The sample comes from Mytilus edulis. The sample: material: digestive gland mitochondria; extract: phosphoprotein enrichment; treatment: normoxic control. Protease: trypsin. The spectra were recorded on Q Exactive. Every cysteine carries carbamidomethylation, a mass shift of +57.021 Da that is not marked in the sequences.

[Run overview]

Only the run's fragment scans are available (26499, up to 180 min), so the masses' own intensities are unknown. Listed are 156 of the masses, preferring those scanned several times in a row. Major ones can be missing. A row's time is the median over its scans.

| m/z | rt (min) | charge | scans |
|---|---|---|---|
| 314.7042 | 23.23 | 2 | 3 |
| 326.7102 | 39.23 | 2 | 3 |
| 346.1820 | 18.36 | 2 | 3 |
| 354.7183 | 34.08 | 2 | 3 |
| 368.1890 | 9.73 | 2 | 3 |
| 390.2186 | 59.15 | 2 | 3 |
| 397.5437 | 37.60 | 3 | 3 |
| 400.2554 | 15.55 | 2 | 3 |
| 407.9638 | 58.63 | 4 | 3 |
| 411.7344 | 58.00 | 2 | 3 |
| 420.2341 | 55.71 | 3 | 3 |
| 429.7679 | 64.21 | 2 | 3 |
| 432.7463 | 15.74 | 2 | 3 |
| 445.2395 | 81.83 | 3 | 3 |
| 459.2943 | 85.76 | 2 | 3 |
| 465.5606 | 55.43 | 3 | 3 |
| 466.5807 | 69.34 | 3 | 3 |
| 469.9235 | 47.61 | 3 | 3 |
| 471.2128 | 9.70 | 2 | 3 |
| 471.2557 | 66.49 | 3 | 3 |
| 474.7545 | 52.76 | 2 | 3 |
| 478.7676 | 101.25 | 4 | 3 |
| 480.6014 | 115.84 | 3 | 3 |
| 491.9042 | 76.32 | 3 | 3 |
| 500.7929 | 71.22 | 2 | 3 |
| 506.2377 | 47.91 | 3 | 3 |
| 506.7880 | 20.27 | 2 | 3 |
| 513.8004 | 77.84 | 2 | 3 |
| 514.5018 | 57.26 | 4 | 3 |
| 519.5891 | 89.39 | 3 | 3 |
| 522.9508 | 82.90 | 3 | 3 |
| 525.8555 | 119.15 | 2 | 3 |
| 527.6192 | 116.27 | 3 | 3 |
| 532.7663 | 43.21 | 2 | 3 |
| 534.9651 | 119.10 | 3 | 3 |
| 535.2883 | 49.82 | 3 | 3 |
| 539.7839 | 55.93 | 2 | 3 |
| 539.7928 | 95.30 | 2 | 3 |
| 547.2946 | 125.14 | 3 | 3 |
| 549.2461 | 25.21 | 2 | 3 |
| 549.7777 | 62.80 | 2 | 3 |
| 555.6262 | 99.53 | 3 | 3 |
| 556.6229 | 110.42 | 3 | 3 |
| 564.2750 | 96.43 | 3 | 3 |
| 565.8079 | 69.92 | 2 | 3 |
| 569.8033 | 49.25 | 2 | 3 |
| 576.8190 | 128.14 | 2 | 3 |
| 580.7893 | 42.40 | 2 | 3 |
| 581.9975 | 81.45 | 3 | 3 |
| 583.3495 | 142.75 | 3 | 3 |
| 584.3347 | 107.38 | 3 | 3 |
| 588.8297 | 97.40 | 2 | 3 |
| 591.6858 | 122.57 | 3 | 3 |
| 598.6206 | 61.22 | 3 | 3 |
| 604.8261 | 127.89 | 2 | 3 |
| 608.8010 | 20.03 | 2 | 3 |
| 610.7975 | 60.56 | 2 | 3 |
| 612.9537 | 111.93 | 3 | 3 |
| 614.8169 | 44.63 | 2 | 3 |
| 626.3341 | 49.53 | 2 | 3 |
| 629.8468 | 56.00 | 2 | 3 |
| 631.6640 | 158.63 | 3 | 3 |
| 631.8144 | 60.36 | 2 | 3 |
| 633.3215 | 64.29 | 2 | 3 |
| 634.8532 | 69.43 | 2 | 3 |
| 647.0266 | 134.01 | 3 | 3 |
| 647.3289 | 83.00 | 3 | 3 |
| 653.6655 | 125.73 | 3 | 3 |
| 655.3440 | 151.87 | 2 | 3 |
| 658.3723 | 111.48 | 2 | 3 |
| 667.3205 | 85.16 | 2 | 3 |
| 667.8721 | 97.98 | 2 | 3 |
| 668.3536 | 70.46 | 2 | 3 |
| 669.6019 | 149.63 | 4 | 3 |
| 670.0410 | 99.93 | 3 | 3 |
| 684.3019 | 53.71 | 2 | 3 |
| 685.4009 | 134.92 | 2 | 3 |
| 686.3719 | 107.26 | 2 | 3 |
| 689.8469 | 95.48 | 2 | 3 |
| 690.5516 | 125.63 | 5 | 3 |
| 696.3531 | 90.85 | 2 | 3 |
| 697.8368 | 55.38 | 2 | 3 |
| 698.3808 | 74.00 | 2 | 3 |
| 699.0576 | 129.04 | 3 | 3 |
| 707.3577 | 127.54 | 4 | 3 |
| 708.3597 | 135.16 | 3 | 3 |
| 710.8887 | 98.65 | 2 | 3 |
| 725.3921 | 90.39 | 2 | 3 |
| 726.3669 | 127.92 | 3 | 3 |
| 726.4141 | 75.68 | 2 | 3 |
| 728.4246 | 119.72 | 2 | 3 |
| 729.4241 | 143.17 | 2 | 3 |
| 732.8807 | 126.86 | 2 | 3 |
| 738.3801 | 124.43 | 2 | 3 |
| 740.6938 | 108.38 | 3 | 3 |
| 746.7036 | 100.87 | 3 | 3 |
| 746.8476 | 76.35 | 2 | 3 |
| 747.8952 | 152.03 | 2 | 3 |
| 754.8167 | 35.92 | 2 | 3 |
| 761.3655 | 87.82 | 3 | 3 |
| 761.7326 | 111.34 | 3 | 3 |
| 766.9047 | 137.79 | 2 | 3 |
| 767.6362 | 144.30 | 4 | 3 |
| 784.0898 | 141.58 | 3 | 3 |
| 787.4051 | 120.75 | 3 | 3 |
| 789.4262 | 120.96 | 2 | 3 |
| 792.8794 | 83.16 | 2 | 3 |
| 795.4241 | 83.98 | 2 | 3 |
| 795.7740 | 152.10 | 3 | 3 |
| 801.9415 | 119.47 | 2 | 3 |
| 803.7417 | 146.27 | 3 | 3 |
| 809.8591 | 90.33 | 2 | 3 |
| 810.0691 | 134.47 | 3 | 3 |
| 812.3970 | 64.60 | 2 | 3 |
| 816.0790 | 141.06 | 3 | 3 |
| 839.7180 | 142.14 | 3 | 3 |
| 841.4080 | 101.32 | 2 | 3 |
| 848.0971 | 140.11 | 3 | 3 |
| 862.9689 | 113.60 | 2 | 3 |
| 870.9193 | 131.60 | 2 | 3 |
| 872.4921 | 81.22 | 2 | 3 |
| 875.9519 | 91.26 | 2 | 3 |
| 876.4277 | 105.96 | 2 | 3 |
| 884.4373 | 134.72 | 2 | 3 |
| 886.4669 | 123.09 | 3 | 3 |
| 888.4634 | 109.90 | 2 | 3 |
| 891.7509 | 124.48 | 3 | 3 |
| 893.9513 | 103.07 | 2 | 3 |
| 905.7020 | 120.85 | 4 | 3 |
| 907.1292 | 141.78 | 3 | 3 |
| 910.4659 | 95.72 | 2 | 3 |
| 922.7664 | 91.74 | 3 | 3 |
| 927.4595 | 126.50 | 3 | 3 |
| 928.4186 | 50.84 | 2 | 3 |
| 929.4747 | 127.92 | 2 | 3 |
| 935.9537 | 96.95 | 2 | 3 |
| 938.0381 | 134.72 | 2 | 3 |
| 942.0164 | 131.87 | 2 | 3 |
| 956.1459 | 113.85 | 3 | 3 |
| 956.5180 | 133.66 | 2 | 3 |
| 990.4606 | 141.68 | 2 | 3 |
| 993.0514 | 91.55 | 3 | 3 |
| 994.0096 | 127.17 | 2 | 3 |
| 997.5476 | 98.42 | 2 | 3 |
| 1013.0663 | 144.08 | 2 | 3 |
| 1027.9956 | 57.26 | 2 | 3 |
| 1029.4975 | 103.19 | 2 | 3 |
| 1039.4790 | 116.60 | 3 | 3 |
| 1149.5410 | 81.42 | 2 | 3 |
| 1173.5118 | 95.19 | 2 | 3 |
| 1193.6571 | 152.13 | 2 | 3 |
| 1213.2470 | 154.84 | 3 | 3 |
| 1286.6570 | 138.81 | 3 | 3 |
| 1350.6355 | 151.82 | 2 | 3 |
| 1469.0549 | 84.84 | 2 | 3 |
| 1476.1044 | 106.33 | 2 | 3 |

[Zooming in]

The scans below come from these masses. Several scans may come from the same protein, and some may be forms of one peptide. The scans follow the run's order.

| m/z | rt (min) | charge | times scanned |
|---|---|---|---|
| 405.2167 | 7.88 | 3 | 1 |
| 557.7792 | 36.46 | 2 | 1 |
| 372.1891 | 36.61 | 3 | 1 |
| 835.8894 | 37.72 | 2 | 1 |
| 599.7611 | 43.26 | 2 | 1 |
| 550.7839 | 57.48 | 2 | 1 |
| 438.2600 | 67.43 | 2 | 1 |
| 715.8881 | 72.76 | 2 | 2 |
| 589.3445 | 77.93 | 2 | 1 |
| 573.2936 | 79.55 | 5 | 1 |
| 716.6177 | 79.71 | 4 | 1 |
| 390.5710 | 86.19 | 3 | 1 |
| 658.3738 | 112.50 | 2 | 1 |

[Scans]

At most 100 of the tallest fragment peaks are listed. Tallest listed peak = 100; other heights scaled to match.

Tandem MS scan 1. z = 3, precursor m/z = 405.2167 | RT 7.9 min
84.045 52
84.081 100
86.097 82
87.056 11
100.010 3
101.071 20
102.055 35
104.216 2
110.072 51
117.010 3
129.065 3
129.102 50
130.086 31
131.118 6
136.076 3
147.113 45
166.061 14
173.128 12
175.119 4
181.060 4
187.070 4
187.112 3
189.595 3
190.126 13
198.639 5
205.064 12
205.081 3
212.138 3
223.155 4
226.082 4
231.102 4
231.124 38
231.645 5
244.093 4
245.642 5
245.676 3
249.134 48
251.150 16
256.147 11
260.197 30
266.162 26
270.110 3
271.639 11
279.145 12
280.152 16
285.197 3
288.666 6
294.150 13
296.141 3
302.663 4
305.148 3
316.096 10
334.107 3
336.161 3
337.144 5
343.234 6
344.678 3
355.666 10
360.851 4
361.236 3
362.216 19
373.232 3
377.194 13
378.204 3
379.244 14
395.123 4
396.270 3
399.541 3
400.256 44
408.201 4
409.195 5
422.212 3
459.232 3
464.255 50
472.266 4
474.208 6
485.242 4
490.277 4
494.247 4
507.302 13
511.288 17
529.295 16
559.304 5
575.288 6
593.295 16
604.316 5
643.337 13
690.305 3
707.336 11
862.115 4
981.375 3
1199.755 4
Peptide call: KHLQNEGM[+15.9949]IK
P(correct): 0.99
Explained peaks: 84.045 immonium E-H2O, 84.081 immonium K-NH3, 86.097 immonium L/I, 87.056 immonium N, 101.071 immonium Q, 102.055 immonium E, 110.072 immonium H, 129.102 y1-H2O, 130.086 y1-NH3, 147.113 y1, 187.070 EG internal, 190.126 b3 2+, 205.064 GM[+15.9949] internal, 223.155 HL-CO internal, 226.082 NE-H2O internal, 244.093 NE internal, 245.642 b4-NH3 2+, 249.134 b2-NH3, 251.150 HL internal, 260.197 y2, 266.162 b2, 302.663 b5-NH3 2+, 316.096 EGM[+15.9949]-H2O internal, 334.107 EGM[+15.9949] internal, 343.234 y3-CH4SO, 361.236 b3-H2O, 362.216 b3-NH3, 379.244 b3, 399.541 parent-NH3 3+, 400.256 y4-CH4SO, 409.195 y7-H2O 2+, 464.255 y4, 490.277 b4-NH3, 507.302 b4, 529.295 y5-CH4SO, 575.288 y5-H2O, 593.295 y5, 604.316 b5-NH3, 643.337 y6-CH4SO, 690.305 y6-NH3, 707.336 y6

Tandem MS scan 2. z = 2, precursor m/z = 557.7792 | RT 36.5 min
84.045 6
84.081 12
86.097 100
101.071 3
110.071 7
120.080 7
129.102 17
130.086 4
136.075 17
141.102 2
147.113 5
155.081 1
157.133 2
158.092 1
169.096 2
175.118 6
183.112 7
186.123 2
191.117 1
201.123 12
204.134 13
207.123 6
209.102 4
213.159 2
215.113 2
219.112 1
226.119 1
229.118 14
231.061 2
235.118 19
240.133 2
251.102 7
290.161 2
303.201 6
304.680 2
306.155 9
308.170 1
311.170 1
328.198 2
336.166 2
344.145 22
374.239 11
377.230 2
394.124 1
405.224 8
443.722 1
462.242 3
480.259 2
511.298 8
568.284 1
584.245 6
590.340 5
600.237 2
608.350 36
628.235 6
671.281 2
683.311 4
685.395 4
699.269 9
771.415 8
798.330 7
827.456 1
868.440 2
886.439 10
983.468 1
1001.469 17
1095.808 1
Peptide call: IDDYPHAVGK
P(correct): 0.99
Explained peaks: 84.081 immonium K-NH3, 86.097 immonium L/I, 110.071 immonium H, 129.102 y1-H2O, 130.086 y1-NH3, 136.075 immonium Y, 147.113 y1, 186.123 y2-H2O, 201.123 a2, 204.134 y2, 207.123 PH-CO internal, 209.102 HA internal, 229.118 b2, 231.061 DD internal, 235.118 PH internal, 303.201 y3, 304.680 y6 2+, 306.155 PHA internal, 308.170 HAV internal, 344.145 b3, 374.239 y4, 394.124 DDY internal, 405.224 PHAV internal, 443.722 y8 2+, 462.242 PHAVG internal, 511.298 y5, 608.350 y6, 771.415 y7, 886.439 y8, 1001.469 y9

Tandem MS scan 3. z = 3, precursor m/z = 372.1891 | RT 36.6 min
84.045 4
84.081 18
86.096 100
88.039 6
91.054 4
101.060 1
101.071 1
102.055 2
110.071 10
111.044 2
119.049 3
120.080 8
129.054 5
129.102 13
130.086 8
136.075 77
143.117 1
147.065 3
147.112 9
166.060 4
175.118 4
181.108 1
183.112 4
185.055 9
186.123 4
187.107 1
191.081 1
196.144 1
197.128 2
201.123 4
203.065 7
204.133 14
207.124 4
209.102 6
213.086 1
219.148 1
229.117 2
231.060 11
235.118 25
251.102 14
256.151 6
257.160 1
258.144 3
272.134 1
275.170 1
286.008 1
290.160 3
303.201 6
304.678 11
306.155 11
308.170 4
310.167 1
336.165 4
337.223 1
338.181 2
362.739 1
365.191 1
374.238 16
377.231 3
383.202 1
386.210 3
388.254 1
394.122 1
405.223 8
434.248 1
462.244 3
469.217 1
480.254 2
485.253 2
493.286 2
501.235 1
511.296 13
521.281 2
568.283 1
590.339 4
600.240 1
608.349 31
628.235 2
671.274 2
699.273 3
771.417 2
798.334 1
Same neutral mass as scan 2, in a different charge state and at about the same time. The peaks in common include that scan's y1, y2, y3, y4, y5, y6, y6 2+ and y7.
Peptide call: IDDYPHAVGK
P(correct): 0.99
Explained peaks: 84.081 immonium K-NH3, 86.096 immonium L/I, 88.039 immonium D, 110.071 immonium H, 129.102 y1-H2O, 130.086 y1-NH3, 136.075 immonium Y, 147.112 y1, 181.108 HA-CO internal, 186.123 y2-H2O, 187.107 y2-NH3, 201.123 a2, 203.065 DD-CO internal, 204.133 y2, 207.124 PH-CO internal, 209.102 HA internal, 229.117 b2, 231.060 DD internal, 235.118 PH internal, 256.151 y5 2+, 303.201 y3, 304.678 y6 2+, 306.155 PHA internal, 308.170 HAV internal, 365.191 HAVG internal, 374.238 y4, 386.210 y7 2+, 394.122 DDY internal, 405.223 PHAV internal, 462.244 PHAVG internal, 469.217 YPHA internal, 501.235 y9 2+, 511.296 y5, 608.349 y6, 771.417 y7

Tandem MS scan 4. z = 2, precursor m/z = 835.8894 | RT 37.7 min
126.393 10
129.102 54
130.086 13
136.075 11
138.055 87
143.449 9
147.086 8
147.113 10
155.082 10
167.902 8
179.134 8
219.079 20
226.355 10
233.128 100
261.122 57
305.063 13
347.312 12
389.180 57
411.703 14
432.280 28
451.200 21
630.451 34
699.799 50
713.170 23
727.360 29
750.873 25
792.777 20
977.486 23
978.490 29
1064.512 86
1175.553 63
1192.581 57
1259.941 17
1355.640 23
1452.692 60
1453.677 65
Peptide call: AM[+15.9949]PYQSGGTNTDTAIK
P(correct): 0.90
Explained peaks: 129.102 y1-H2O, 130.086 y1-NH3, 136.075 immonium Y, 147.113 y1, 155.082 b2-CH4SO, 219.079 b2, 389.180 PYQ internal, 432.280 y4, 977.486 y10, 1064.512 y11, 1175.553 y12-NH3, 1192.581 y12, 1355.640 y13, 1452.692 y14

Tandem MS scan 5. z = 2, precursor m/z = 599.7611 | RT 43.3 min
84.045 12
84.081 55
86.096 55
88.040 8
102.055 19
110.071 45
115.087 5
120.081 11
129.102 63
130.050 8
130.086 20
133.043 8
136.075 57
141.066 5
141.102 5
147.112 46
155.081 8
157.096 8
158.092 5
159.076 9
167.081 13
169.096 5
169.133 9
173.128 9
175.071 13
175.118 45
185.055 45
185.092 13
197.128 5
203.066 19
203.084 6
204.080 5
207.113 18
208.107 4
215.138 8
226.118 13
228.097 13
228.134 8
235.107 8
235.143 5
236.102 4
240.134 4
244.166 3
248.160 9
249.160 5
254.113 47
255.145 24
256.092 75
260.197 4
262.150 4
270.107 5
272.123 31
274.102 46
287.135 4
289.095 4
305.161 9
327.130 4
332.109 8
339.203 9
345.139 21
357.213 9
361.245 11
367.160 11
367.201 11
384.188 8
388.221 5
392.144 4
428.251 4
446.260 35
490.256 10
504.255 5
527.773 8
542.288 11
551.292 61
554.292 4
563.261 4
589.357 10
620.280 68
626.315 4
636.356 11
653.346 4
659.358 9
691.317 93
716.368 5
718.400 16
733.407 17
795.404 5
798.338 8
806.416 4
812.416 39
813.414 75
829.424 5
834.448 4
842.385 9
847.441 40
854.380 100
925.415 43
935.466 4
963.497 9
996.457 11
Peptide call: DSAAYAGCVER
P(correct): 0.99
Explained peaks: 84.045 immonium E-H2O, 88.040 a1, 102.055 immonium E, 133.043 immonium C(cam), 136.075 immonium Y, 158.092 y1-NH3, 175.071 a2, 175.118 y1, 185.055 b2-H2O, 203.066 b2, 256.092 b3-H2O, 274.102 b3, 287.135 y2-NH3, 289.095 AGC internal, 327.130 b4-H2O, 345.139 b4, 563.261 y4, 620.280 y5, 691.317 y6, 854.380 y7, 925.415 y8, 996.457 y9

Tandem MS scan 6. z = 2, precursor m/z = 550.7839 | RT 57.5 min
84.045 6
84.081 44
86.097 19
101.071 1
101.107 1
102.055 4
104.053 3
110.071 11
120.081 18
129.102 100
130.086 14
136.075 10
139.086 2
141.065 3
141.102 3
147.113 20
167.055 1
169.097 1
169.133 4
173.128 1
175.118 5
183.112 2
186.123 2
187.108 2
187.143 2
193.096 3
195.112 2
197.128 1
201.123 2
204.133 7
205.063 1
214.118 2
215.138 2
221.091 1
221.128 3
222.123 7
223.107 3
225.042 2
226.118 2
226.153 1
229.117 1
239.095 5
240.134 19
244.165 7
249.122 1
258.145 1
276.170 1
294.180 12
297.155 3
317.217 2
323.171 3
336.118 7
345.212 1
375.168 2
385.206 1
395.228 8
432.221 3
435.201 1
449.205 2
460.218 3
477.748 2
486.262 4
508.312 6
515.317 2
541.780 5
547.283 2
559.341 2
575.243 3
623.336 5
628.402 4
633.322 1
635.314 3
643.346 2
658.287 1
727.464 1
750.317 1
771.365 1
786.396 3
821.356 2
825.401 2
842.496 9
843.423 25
Peptide call: EKGYDLTFK
P(correct): 0.99
Explained peaks: 84.045 immonium E-H2O, 84.081 immonium K-NH3, 86.097 immonium L/I, 101.107 immonium K, 102.055 a1, 120.081 immonium F, 129.102 y1-H2O, 130.086 y1-NH3, 136.075 immonium Y, 147.113 y1, 240.134 b2-H2O, 258.145 b2, 276.170 y2-H2O, 294.180 y2, 297.155 b3-H2O, 336.118 GYD internal, 395.228 y3, 449.205 GYDL internal, 460.218 b4-H2O, 477.748 y8-NH3 2+, 486.262 y8 2+, 508.312 y4, 541.780 parent-H2O 2+, 575.243 b5-H2O, 623.336 y5, 786.396 y6, 843.423 y7
Another precursor seems to contribute: MKDVLGITPK, charge 2, m/z 551.32; its peaks: 244.165 y2, 345.212 y3, 375.168 b3, 515.317 y5, 628.402 y6, 842.496 y8

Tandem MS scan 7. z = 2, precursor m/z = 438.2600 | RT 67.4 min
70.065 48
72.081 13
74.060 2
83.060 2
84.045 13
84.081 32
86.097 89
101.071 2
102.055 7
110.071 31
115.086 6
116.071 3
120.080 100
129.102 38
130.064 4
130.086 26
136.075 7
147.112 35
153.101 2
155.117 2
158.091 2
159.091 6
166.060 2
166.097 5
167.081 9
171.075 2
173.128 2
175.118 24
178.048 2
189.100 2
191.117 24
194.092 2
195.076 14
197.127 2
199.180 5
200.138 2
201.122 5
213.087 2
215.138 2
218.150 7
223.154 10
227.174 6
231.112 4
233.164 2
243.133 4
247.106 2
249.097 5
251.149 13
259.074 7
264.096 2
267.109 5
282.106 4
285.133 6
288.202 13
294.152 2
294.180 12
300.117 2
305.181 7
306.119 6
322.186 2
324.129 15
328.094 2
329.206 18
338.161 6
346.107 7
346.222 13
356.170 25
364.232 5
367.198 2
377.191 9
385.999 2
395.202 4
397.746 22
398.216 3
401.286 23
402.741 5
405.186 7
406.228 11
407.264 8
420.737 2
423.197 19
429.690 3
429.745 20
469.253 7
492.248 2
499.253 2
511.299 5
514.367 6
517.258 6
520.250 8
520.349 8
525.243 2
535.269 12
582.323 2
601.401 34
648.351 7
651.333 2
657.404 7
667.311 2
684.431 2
Peptide call: AFHILFK
P(correct): 0.99
Explained peaks: 84.081 immonium K-NH3, 86.097 immonium L/I, 110.071 immonium H, 120.080 immonium F, 129.102 y1-H2O, 130.086 y1-NH3, 147.112 y1, 191.117 a2, 199.180 IL-CO internal, 223.154 HI-CO internal, 227.174 IL internal, 251.149 HI internal, 285.133 FH internal, 294.180 y2, 329.206 y5 2+, 338.161 b3-H2O, 356.170 b3, 364.232 HIL internal, 398.216 FHI internal, 402.741 y6 2+, 407.264 y3, 429.745 parent-NH3 2+, 469.253 b4, 511.299 FHIL internal, 520.349 y4, 657.404 y5
Another precursor seems to contribute: EHGVPFLETSAK, charge 3, m/z 438.89; its peaks: 218.150 y2, 267.109 b2, 305.181 y3, 324.129 b3, 406.228 y4, 423.197 b4, 520.250 b5, 535.269 y5, 648.351 y6

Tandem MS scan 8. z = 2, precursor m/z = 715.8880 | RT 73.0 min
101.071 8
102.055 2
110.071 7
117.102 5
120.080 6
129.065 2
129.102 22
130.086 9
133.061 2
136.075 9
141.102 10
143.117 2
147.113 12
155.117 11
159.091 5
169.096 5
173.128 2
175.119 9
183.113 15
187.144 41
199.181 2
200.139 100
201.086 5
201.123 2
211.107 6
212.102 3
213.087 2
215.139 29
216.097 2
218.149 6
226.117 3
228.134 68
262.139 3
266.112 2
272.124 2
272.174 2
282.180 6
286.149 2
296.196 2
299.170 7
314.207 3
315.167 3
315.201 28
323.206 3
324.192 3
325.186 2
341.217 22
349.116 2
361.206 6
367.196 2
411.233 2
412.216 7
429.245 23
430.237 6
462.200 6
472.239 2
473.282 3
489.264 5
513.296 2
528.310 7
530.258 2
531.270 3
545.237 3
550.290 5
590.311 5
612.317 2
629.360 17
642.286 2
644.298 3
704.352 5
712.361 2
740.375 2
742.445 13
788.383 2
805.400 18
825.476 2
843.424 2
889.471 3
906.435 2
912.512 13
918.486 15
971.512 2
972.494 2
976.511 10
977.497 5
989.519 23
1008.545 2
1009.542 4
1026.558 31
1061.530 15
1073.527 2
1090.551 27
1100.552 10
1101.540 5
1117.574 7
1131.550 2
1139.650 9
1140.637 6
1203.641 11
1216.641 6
Peptide call: NLINSM[+15.9949]LTVNPAK
P(correct): 0.99
Explained peaks: 129.102 y1-H2O, 130.086 y1-NH3, 141.102 PA-CO internal, 147.113 y1, 169.096 PA internal, 187.144 LT-CO internal, 200.139 a2, 201.123 y2-NH3, 211.107 b2-NH3, 212.102 NP internal, 215.139 LT internal, 218.149 y2, 228.134 b2, 296.196 LTV-H2O internal, 314.207 LTV internal, 315.167 INS internal, 315.201 y3, 323.206 b3-H2O, 324.192 b3-NH3, 341.217 b3, 349.116 NSM[+15.9949] internal, 411.233 y4-H2O, 412.216 y4-NH3, 429.245 y4, 462.200 INSM[+15.9949] internal, 528.310 y5, 629.360 y6, 742.445 y7, 825.476 y8-CH4SO, 889.471 y8, 912.512 y9-CH4SO, 976.511 y9, 1026.558 y10-CH4SO, 1073.527 y10-NH3, 1090.551 y10, 1203.641 y11

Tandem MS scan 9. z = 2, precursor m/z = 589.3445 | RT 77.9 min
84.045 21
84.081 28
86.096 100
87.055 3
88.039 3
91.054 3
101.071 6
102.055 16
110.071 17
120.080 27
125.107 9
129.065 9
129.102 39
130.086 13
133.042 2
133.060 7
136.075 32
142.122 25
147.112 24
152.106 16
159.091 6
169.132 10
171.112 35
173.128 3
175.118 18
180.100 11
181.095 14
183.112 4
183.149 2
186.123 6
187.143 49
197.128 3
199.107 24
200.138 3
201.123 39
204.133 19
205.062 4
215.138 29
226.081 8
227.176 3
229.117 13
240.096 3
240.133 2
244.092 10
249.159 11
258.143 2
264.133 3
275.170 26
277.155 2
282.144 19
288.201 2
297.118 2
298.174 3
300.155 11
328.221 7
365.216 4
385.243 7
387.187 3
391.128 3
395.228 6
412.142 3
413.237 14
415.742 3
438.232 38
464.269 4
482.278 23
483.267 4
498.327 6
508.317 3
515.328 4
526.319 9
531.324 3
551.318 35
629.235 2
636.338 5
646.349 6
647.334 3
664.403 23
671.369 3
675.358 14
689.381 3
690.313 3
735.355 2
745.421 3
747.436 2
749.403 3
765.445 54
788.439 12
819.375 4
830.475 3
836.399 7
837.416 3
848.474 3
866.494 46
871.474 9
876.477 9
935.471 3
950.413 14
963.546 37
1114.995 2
Peptide call: LTPTTILYAGK
P(correct): 0.99
Explained peaks: 84.081 immonium K-NH3, 86.096 immonium L/I, 101.071 AG-CO internal, 129.065 AG internal, 129.102 y1-H2O, 130.086 y1-NH3, 136.075 immonium Y, 147.112 y1, 171.112 TP-CO internal, 181.095 TP-H2O internal, 186.123 y2-H2O, 187.143 a2, 197.128 b2-H2O, 199.107 TP internal, 204.133 y2, 215.138 b2, 227.176 IL internal, 249.159 LY-CO internal, 258.143 y3-NH3, 275.170 y3, 277.155 LY internal, 282.144 TPT-H2O internal, 300.155 TPT internal, 328.221 TIL internal, 385.243 a4, 395.228 b4-H2O, 413.237 b4, 438.232 y4, 482.278 y9 2+, 526.319 PTTIL internal, 551.318 y5, 664.403 y6, 689.381 PTTILY internal, 747.436 y7-H2O, 765.445 y7, 866.494 y8, 963.546 y9

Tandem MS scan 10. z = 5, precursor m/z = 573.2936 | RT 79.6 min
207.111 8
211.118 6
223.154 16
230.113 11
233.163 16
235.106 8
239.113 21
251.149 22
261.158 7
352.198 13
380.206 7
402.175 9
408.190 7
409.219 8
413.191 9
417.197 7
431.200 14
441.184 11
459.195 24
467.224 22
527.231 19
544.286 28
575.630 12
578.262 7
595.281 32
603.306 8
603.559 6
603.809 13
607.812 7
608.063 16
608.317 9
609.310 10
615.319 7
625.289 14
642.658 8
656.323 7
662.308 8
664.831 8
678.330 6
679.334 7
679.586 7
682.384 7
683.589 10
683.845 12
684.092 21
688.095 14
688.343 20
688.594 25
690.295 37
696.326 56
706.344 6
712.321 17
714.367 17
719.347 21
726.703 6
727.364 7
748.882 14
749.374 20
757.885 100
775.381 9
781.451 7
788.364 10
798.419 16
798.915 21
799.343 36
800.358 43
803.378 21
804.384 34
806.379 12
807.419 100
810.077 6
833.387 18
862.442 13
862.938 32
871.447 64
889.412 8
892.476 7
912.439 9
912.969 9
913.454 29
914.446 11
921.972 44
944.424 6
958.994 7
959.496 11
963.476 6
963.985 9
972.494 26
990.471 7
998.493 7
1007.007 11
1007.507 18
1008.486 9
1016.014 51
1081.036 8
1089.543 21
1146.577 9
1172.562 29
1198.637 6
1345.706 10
Peptide call: IGYTHLFSTTQVSVRPLEHTQYER
P(correct): 0.99
Explained peaks: 207.111 FS-CO internal, 211.118 TH-CO internal, 223.154 HL-CO internal, 230.113 TQ internal, 233.163 LF-CO internal, 235.106 FS internal, 239.113 TH internal, 251.149 HL internal, 261.158 LF internal, 352.198 THL internal, 402.175 YTH internal, 408.190 y6-H2O 2+, 417.197 y6 2+, 459.195 GYTH internal, 467.224 y3, 578.262 y4-NH3, 595.281 y4, 656.323 y10-NH3 2+, 664.831 y10 2+, 696.326 y5, 706.344 PLEHTQ internal, 714.367 y11 2+, 726.703 y18 3+, 748.882 y12-H2O 2+, 749.374 y12-NH3 2+, 757.885 y12 2+, 798.419 y13-H2O 2+, 798.915 y13-NH3 2+, 807.419 y13 2+, 810.077 y20 3+, 833.387 y6, 862.442 y14-H2O 2+, 862.938 y14-NH3 2+, 871.447 y14 2+, 912.969 y15-H2O 2+, 913.454 y15-NH3 2+, 921.972 y15 2+, 944.424 y7-H2O, 963.985 y16-NH3 2+, 972.494 y16 2+, 1007.007 b18-NH3 2+, 1007.507 y17-NH3 2+, 1016.014 y17 2+, 1081.036 y18-NH3 2+, 1089.543 y18 2+, 1172.562 y9
Another precursor seems to contribute: HGQGFYLLSSSEYAR, charge 3, m/z 572.28; its peaks: 409.219 y3, 527.231 b5, 625.289 y5, 690.295 b6, 712.321 y6, 803.378 b7, 912.439 y8

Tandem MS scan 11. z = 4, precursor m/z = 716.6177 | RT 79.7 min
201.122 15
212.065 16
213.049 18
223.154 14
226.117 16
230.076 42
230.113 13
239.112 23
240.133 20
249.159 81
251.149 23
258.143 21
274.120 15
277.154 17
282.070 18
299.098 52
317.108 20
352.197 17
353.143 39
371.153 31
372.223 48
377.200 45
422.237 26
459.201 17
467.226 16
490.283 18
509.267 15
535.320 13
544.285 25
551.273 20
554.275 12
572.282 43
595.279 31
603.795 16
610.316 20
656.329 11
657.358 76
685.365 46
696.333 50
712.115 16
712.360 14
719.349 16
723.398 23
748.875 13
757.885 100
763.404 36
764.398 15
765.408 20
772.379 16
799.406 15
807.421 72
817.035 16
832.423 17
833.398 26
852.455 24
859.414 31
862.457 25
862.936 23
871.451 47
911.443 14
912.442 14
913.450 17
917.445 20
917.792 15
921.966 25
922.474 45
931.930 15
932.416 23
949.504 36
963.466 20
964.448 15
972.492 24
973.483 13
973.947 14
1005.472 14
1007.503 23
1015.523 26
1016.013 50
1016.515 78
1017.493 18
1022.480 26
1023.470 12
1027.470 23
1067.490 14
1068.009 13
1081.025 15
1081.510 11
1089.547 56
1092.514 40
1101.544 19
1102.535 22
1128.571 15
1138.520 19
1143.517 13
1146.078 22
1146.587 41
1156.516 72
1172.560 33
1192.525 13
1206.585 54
Peptide call: IGYTHLFSTTQVSVRPLEHTQYER selected as M+1
P(correct): 0.99
Explained peaks: 352.197 THL internal, 467.226 y3, 544.285 a5, 554.275 b5-H2O, 572.282 b5, 595.279 y4, 656.329 y10-NH3 2+, 685.365 b6, 696.333 y5, 712.115 parent-NH3 4+, 712.360 parent-NH3 4+ isotope, 748.875 y12-H2O 2+, 757.885 y12 2+, 764.398 y19 3+, 799.406 b21 3+, 807.421 y13 2+, 832.423 b7, 833.398 y6, 862.457 y14-H2O 2+, 862.936 y14-NH3 2+, 871.451 y14 2+, 913.450 y15-NH3 2+, 921.966 y15 2+, 922.474 y15 2+ isotope, 972.492 y16 2+, 1007.503 y17-NH3 2+, 1015.523 b18 2+, 1016.013 y17 2+, 1016.515 y17 2+ isotope, 1081.025 y18-NH3 2+, 1089.547 y18 2+, 1146.078 y19 2+, 1146.587 y19 2+ isotope, 1172.560 y9

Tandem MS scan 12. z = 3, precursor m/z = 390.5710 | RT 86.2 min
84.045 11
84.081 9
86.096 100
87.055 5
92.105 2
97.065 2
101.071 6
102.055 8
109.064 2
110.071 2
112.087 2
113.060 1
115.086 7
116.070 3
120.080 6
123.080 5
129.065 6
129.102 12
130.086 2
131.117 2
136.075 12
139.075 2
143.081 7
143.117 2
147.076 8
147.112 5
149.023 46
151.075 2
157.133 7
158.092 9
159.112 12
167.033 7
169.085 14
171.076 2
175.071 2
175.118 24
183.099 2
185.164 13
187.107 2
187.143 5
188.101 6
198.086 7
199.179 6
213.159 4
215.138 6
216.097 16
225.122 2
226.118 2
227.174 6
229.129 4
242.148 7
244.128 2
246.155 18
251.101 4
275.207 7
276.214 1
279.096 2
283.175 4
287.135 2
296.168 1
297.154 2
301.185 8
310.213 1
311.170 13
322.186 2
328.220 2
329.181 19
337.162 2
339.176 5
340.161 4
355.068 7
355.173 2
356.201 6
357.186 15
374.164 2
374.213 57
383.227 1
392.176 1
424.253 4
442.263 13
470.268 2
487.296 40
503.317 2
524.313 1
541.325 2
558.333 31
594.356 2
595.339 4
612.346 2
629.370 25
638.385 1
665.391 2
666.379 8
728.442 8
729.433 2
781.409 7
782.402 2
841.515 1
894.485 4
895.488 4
Peptide call: NTLLVAALQAR
P(correct): 0.99
Explained peaks: 84.045 immonium Q-NH3, 86.096 immonium L/I, 87.055 a1, 101.071 immonium Q, 112.087 immonium R-NH3, 115.086 AA-CO internal, 143.081 AA internal, 158.092 y1-NH3, 175.118 y1, 185.164 LV-CO internal, 187.143 TL-CO internal, 188.101 a2, 198.086 b2-H2O, 199.179 LL-CO internal, 213.159 LV internal, 215.138 TL internal, 216.097 b2, 227.174 LL internal, 229.129 y2-NH3, 242.148 LQ internal, 246.155 y2, 301.185 a3, 310.213 TLL-H2O internal, 311.170 b3-H2O, 328.220 TLL internal, 329.181 b3, 356.201 y3-H2O, 357.186 y3-NH3, 374.213 y3, 424.253 b4-H2O, 442.263 b4, 470.268 y4-NH3, 487.296 y4, 558.333 y5, 594.356 b6-H2O, 595.339 b6-NH3, 612.346 y6-NH3, 629.370 y6, 665.391 b7-H2O, 666.379 b7-NH3, 728.442 y7, 841.515 y8

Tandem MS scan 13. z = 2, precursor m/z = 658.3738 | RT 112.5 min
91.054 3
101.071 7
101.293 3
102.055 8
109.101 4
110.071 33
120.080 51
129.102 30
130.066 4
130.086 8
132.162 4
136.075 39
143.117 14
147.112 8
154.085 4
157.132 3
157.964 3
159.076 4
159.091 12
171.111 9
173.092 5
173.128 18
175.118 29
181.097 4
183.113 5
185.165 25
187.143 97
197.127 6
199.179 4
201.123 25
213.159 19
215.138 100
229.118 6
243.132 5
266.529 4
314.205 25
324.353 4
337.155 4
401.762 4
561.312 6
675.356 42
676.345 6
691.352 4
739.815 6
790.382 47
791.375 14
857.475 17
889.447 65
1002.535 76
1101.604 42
Peptide call: TLVLVDNWSLR
P(correct): 0.99
Explained peaks: 159.091 immonium W, 173.128 SL-CO internal, 175.118 y1, 183.113 SL-H2O internal, 185.165 LV-CO internal, 187.143 a2, 197.127 b2-H2O, 201.123 SL internal, 213.159 LV internal, 215.138 b2, 314.205 b3, 561.312 y4, 675.356 y5, 790.382 y6, 889.447 y7, 1002.535 y8, 1101.604 y9

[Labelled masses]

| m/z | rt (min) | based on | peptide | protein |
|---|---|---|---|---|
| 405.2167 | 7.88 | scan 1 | KHLQNEGM[+15.9949]IK | Protein-serine/threonine kinase (A0A8S3V0Z1) |
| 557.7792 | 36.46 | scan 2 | IDDYPHAVGK | Dolichyl-diphosphooligosaccharide--protein glycosyltransferase 48 kDa subunit (A0A8S3T8M1) |
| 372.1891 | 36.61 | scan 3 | IDDYPHAVGK | Dolichyl-diphosphooligosaccharide--protein glycosyltransferase 48 kDa subunit (A0A8S3T8M1) |
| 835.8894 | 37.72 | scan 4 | AM[+15.9949]PYQSGGTNTDTAIK | COL6A (A0A8S3QWQ5) |
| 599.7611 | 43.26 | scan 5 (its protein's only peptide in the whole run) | DSAAYAGCVER | COLEC12 (A0A8S3PNY6) (rests on one peptide) |
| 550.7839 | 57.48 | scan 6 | EKGYDLTFK | Dolichyl-diphosphooligosaccharide--protein glycosyltransferase 48 kDa subunit (A0A8S3T8M1) |
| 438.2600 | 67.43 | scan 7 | AFHILFK | Protein-serine/threonine kinase (A0A8S3V0Z1) |
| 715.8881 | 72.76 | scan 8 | NLINSM[+15.9949]LTVNPAK | calcium/calmodulin-dependent protein kinase (A0A8S3SJZ9) |
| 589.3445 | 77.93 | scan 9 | LTPTTILYAGK | Protein-serine/threonine kinase (A0A8S3V0Z1) |
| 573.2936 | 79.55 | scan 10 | IGYTHLFSTTQVSVRPLEHTQYER | Dolichyl-diphosphooligosaccharide--protein glycosyltransferase 48 kDa subunit (A0A8S3T8M1) |
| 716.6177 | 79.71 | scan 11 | IGYTHLFSTTQVSVRPLEHTQYER selected as M+1 | Dolichyl-diphosphooligosaccharide--protein glycosyltransferase 48 kDa subunit (A0A8S3T8M1) |
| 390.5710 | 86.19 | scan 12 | NTLLVAALQAR | Dolichyl-diphosphooligosaccharide--protein glycosyltransferase 48 kDa subunit (A0A8S3T8M1) |
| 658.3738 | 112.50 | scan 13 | TLVLVDNWSLR | Dolichyl-diphosphooligosaccharide--protein glycosyltransferase 48 kDa subunit (A0A8S3T8M1) |

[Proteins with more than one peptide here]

- Scans 1, 7 and 9: 3 peptides of Protein-serine/threonine kinase (MEDL_63061, A0A8S3V0Z1). These scans cover residues 66-76, 128-134 and 174-183 of its 427 residues.
- Scans 2, 3, 6, 10, 11, 12 and 13: 5 peptides of Dolichyl-diphosphooligosaccharide--protein glycosyltransferase 48 kDa subunit (MEDL_40754, A0A8S3T8M1). These scans cover residues 27-37, 49-57, 210-230 and 376-399 of its 437 residues.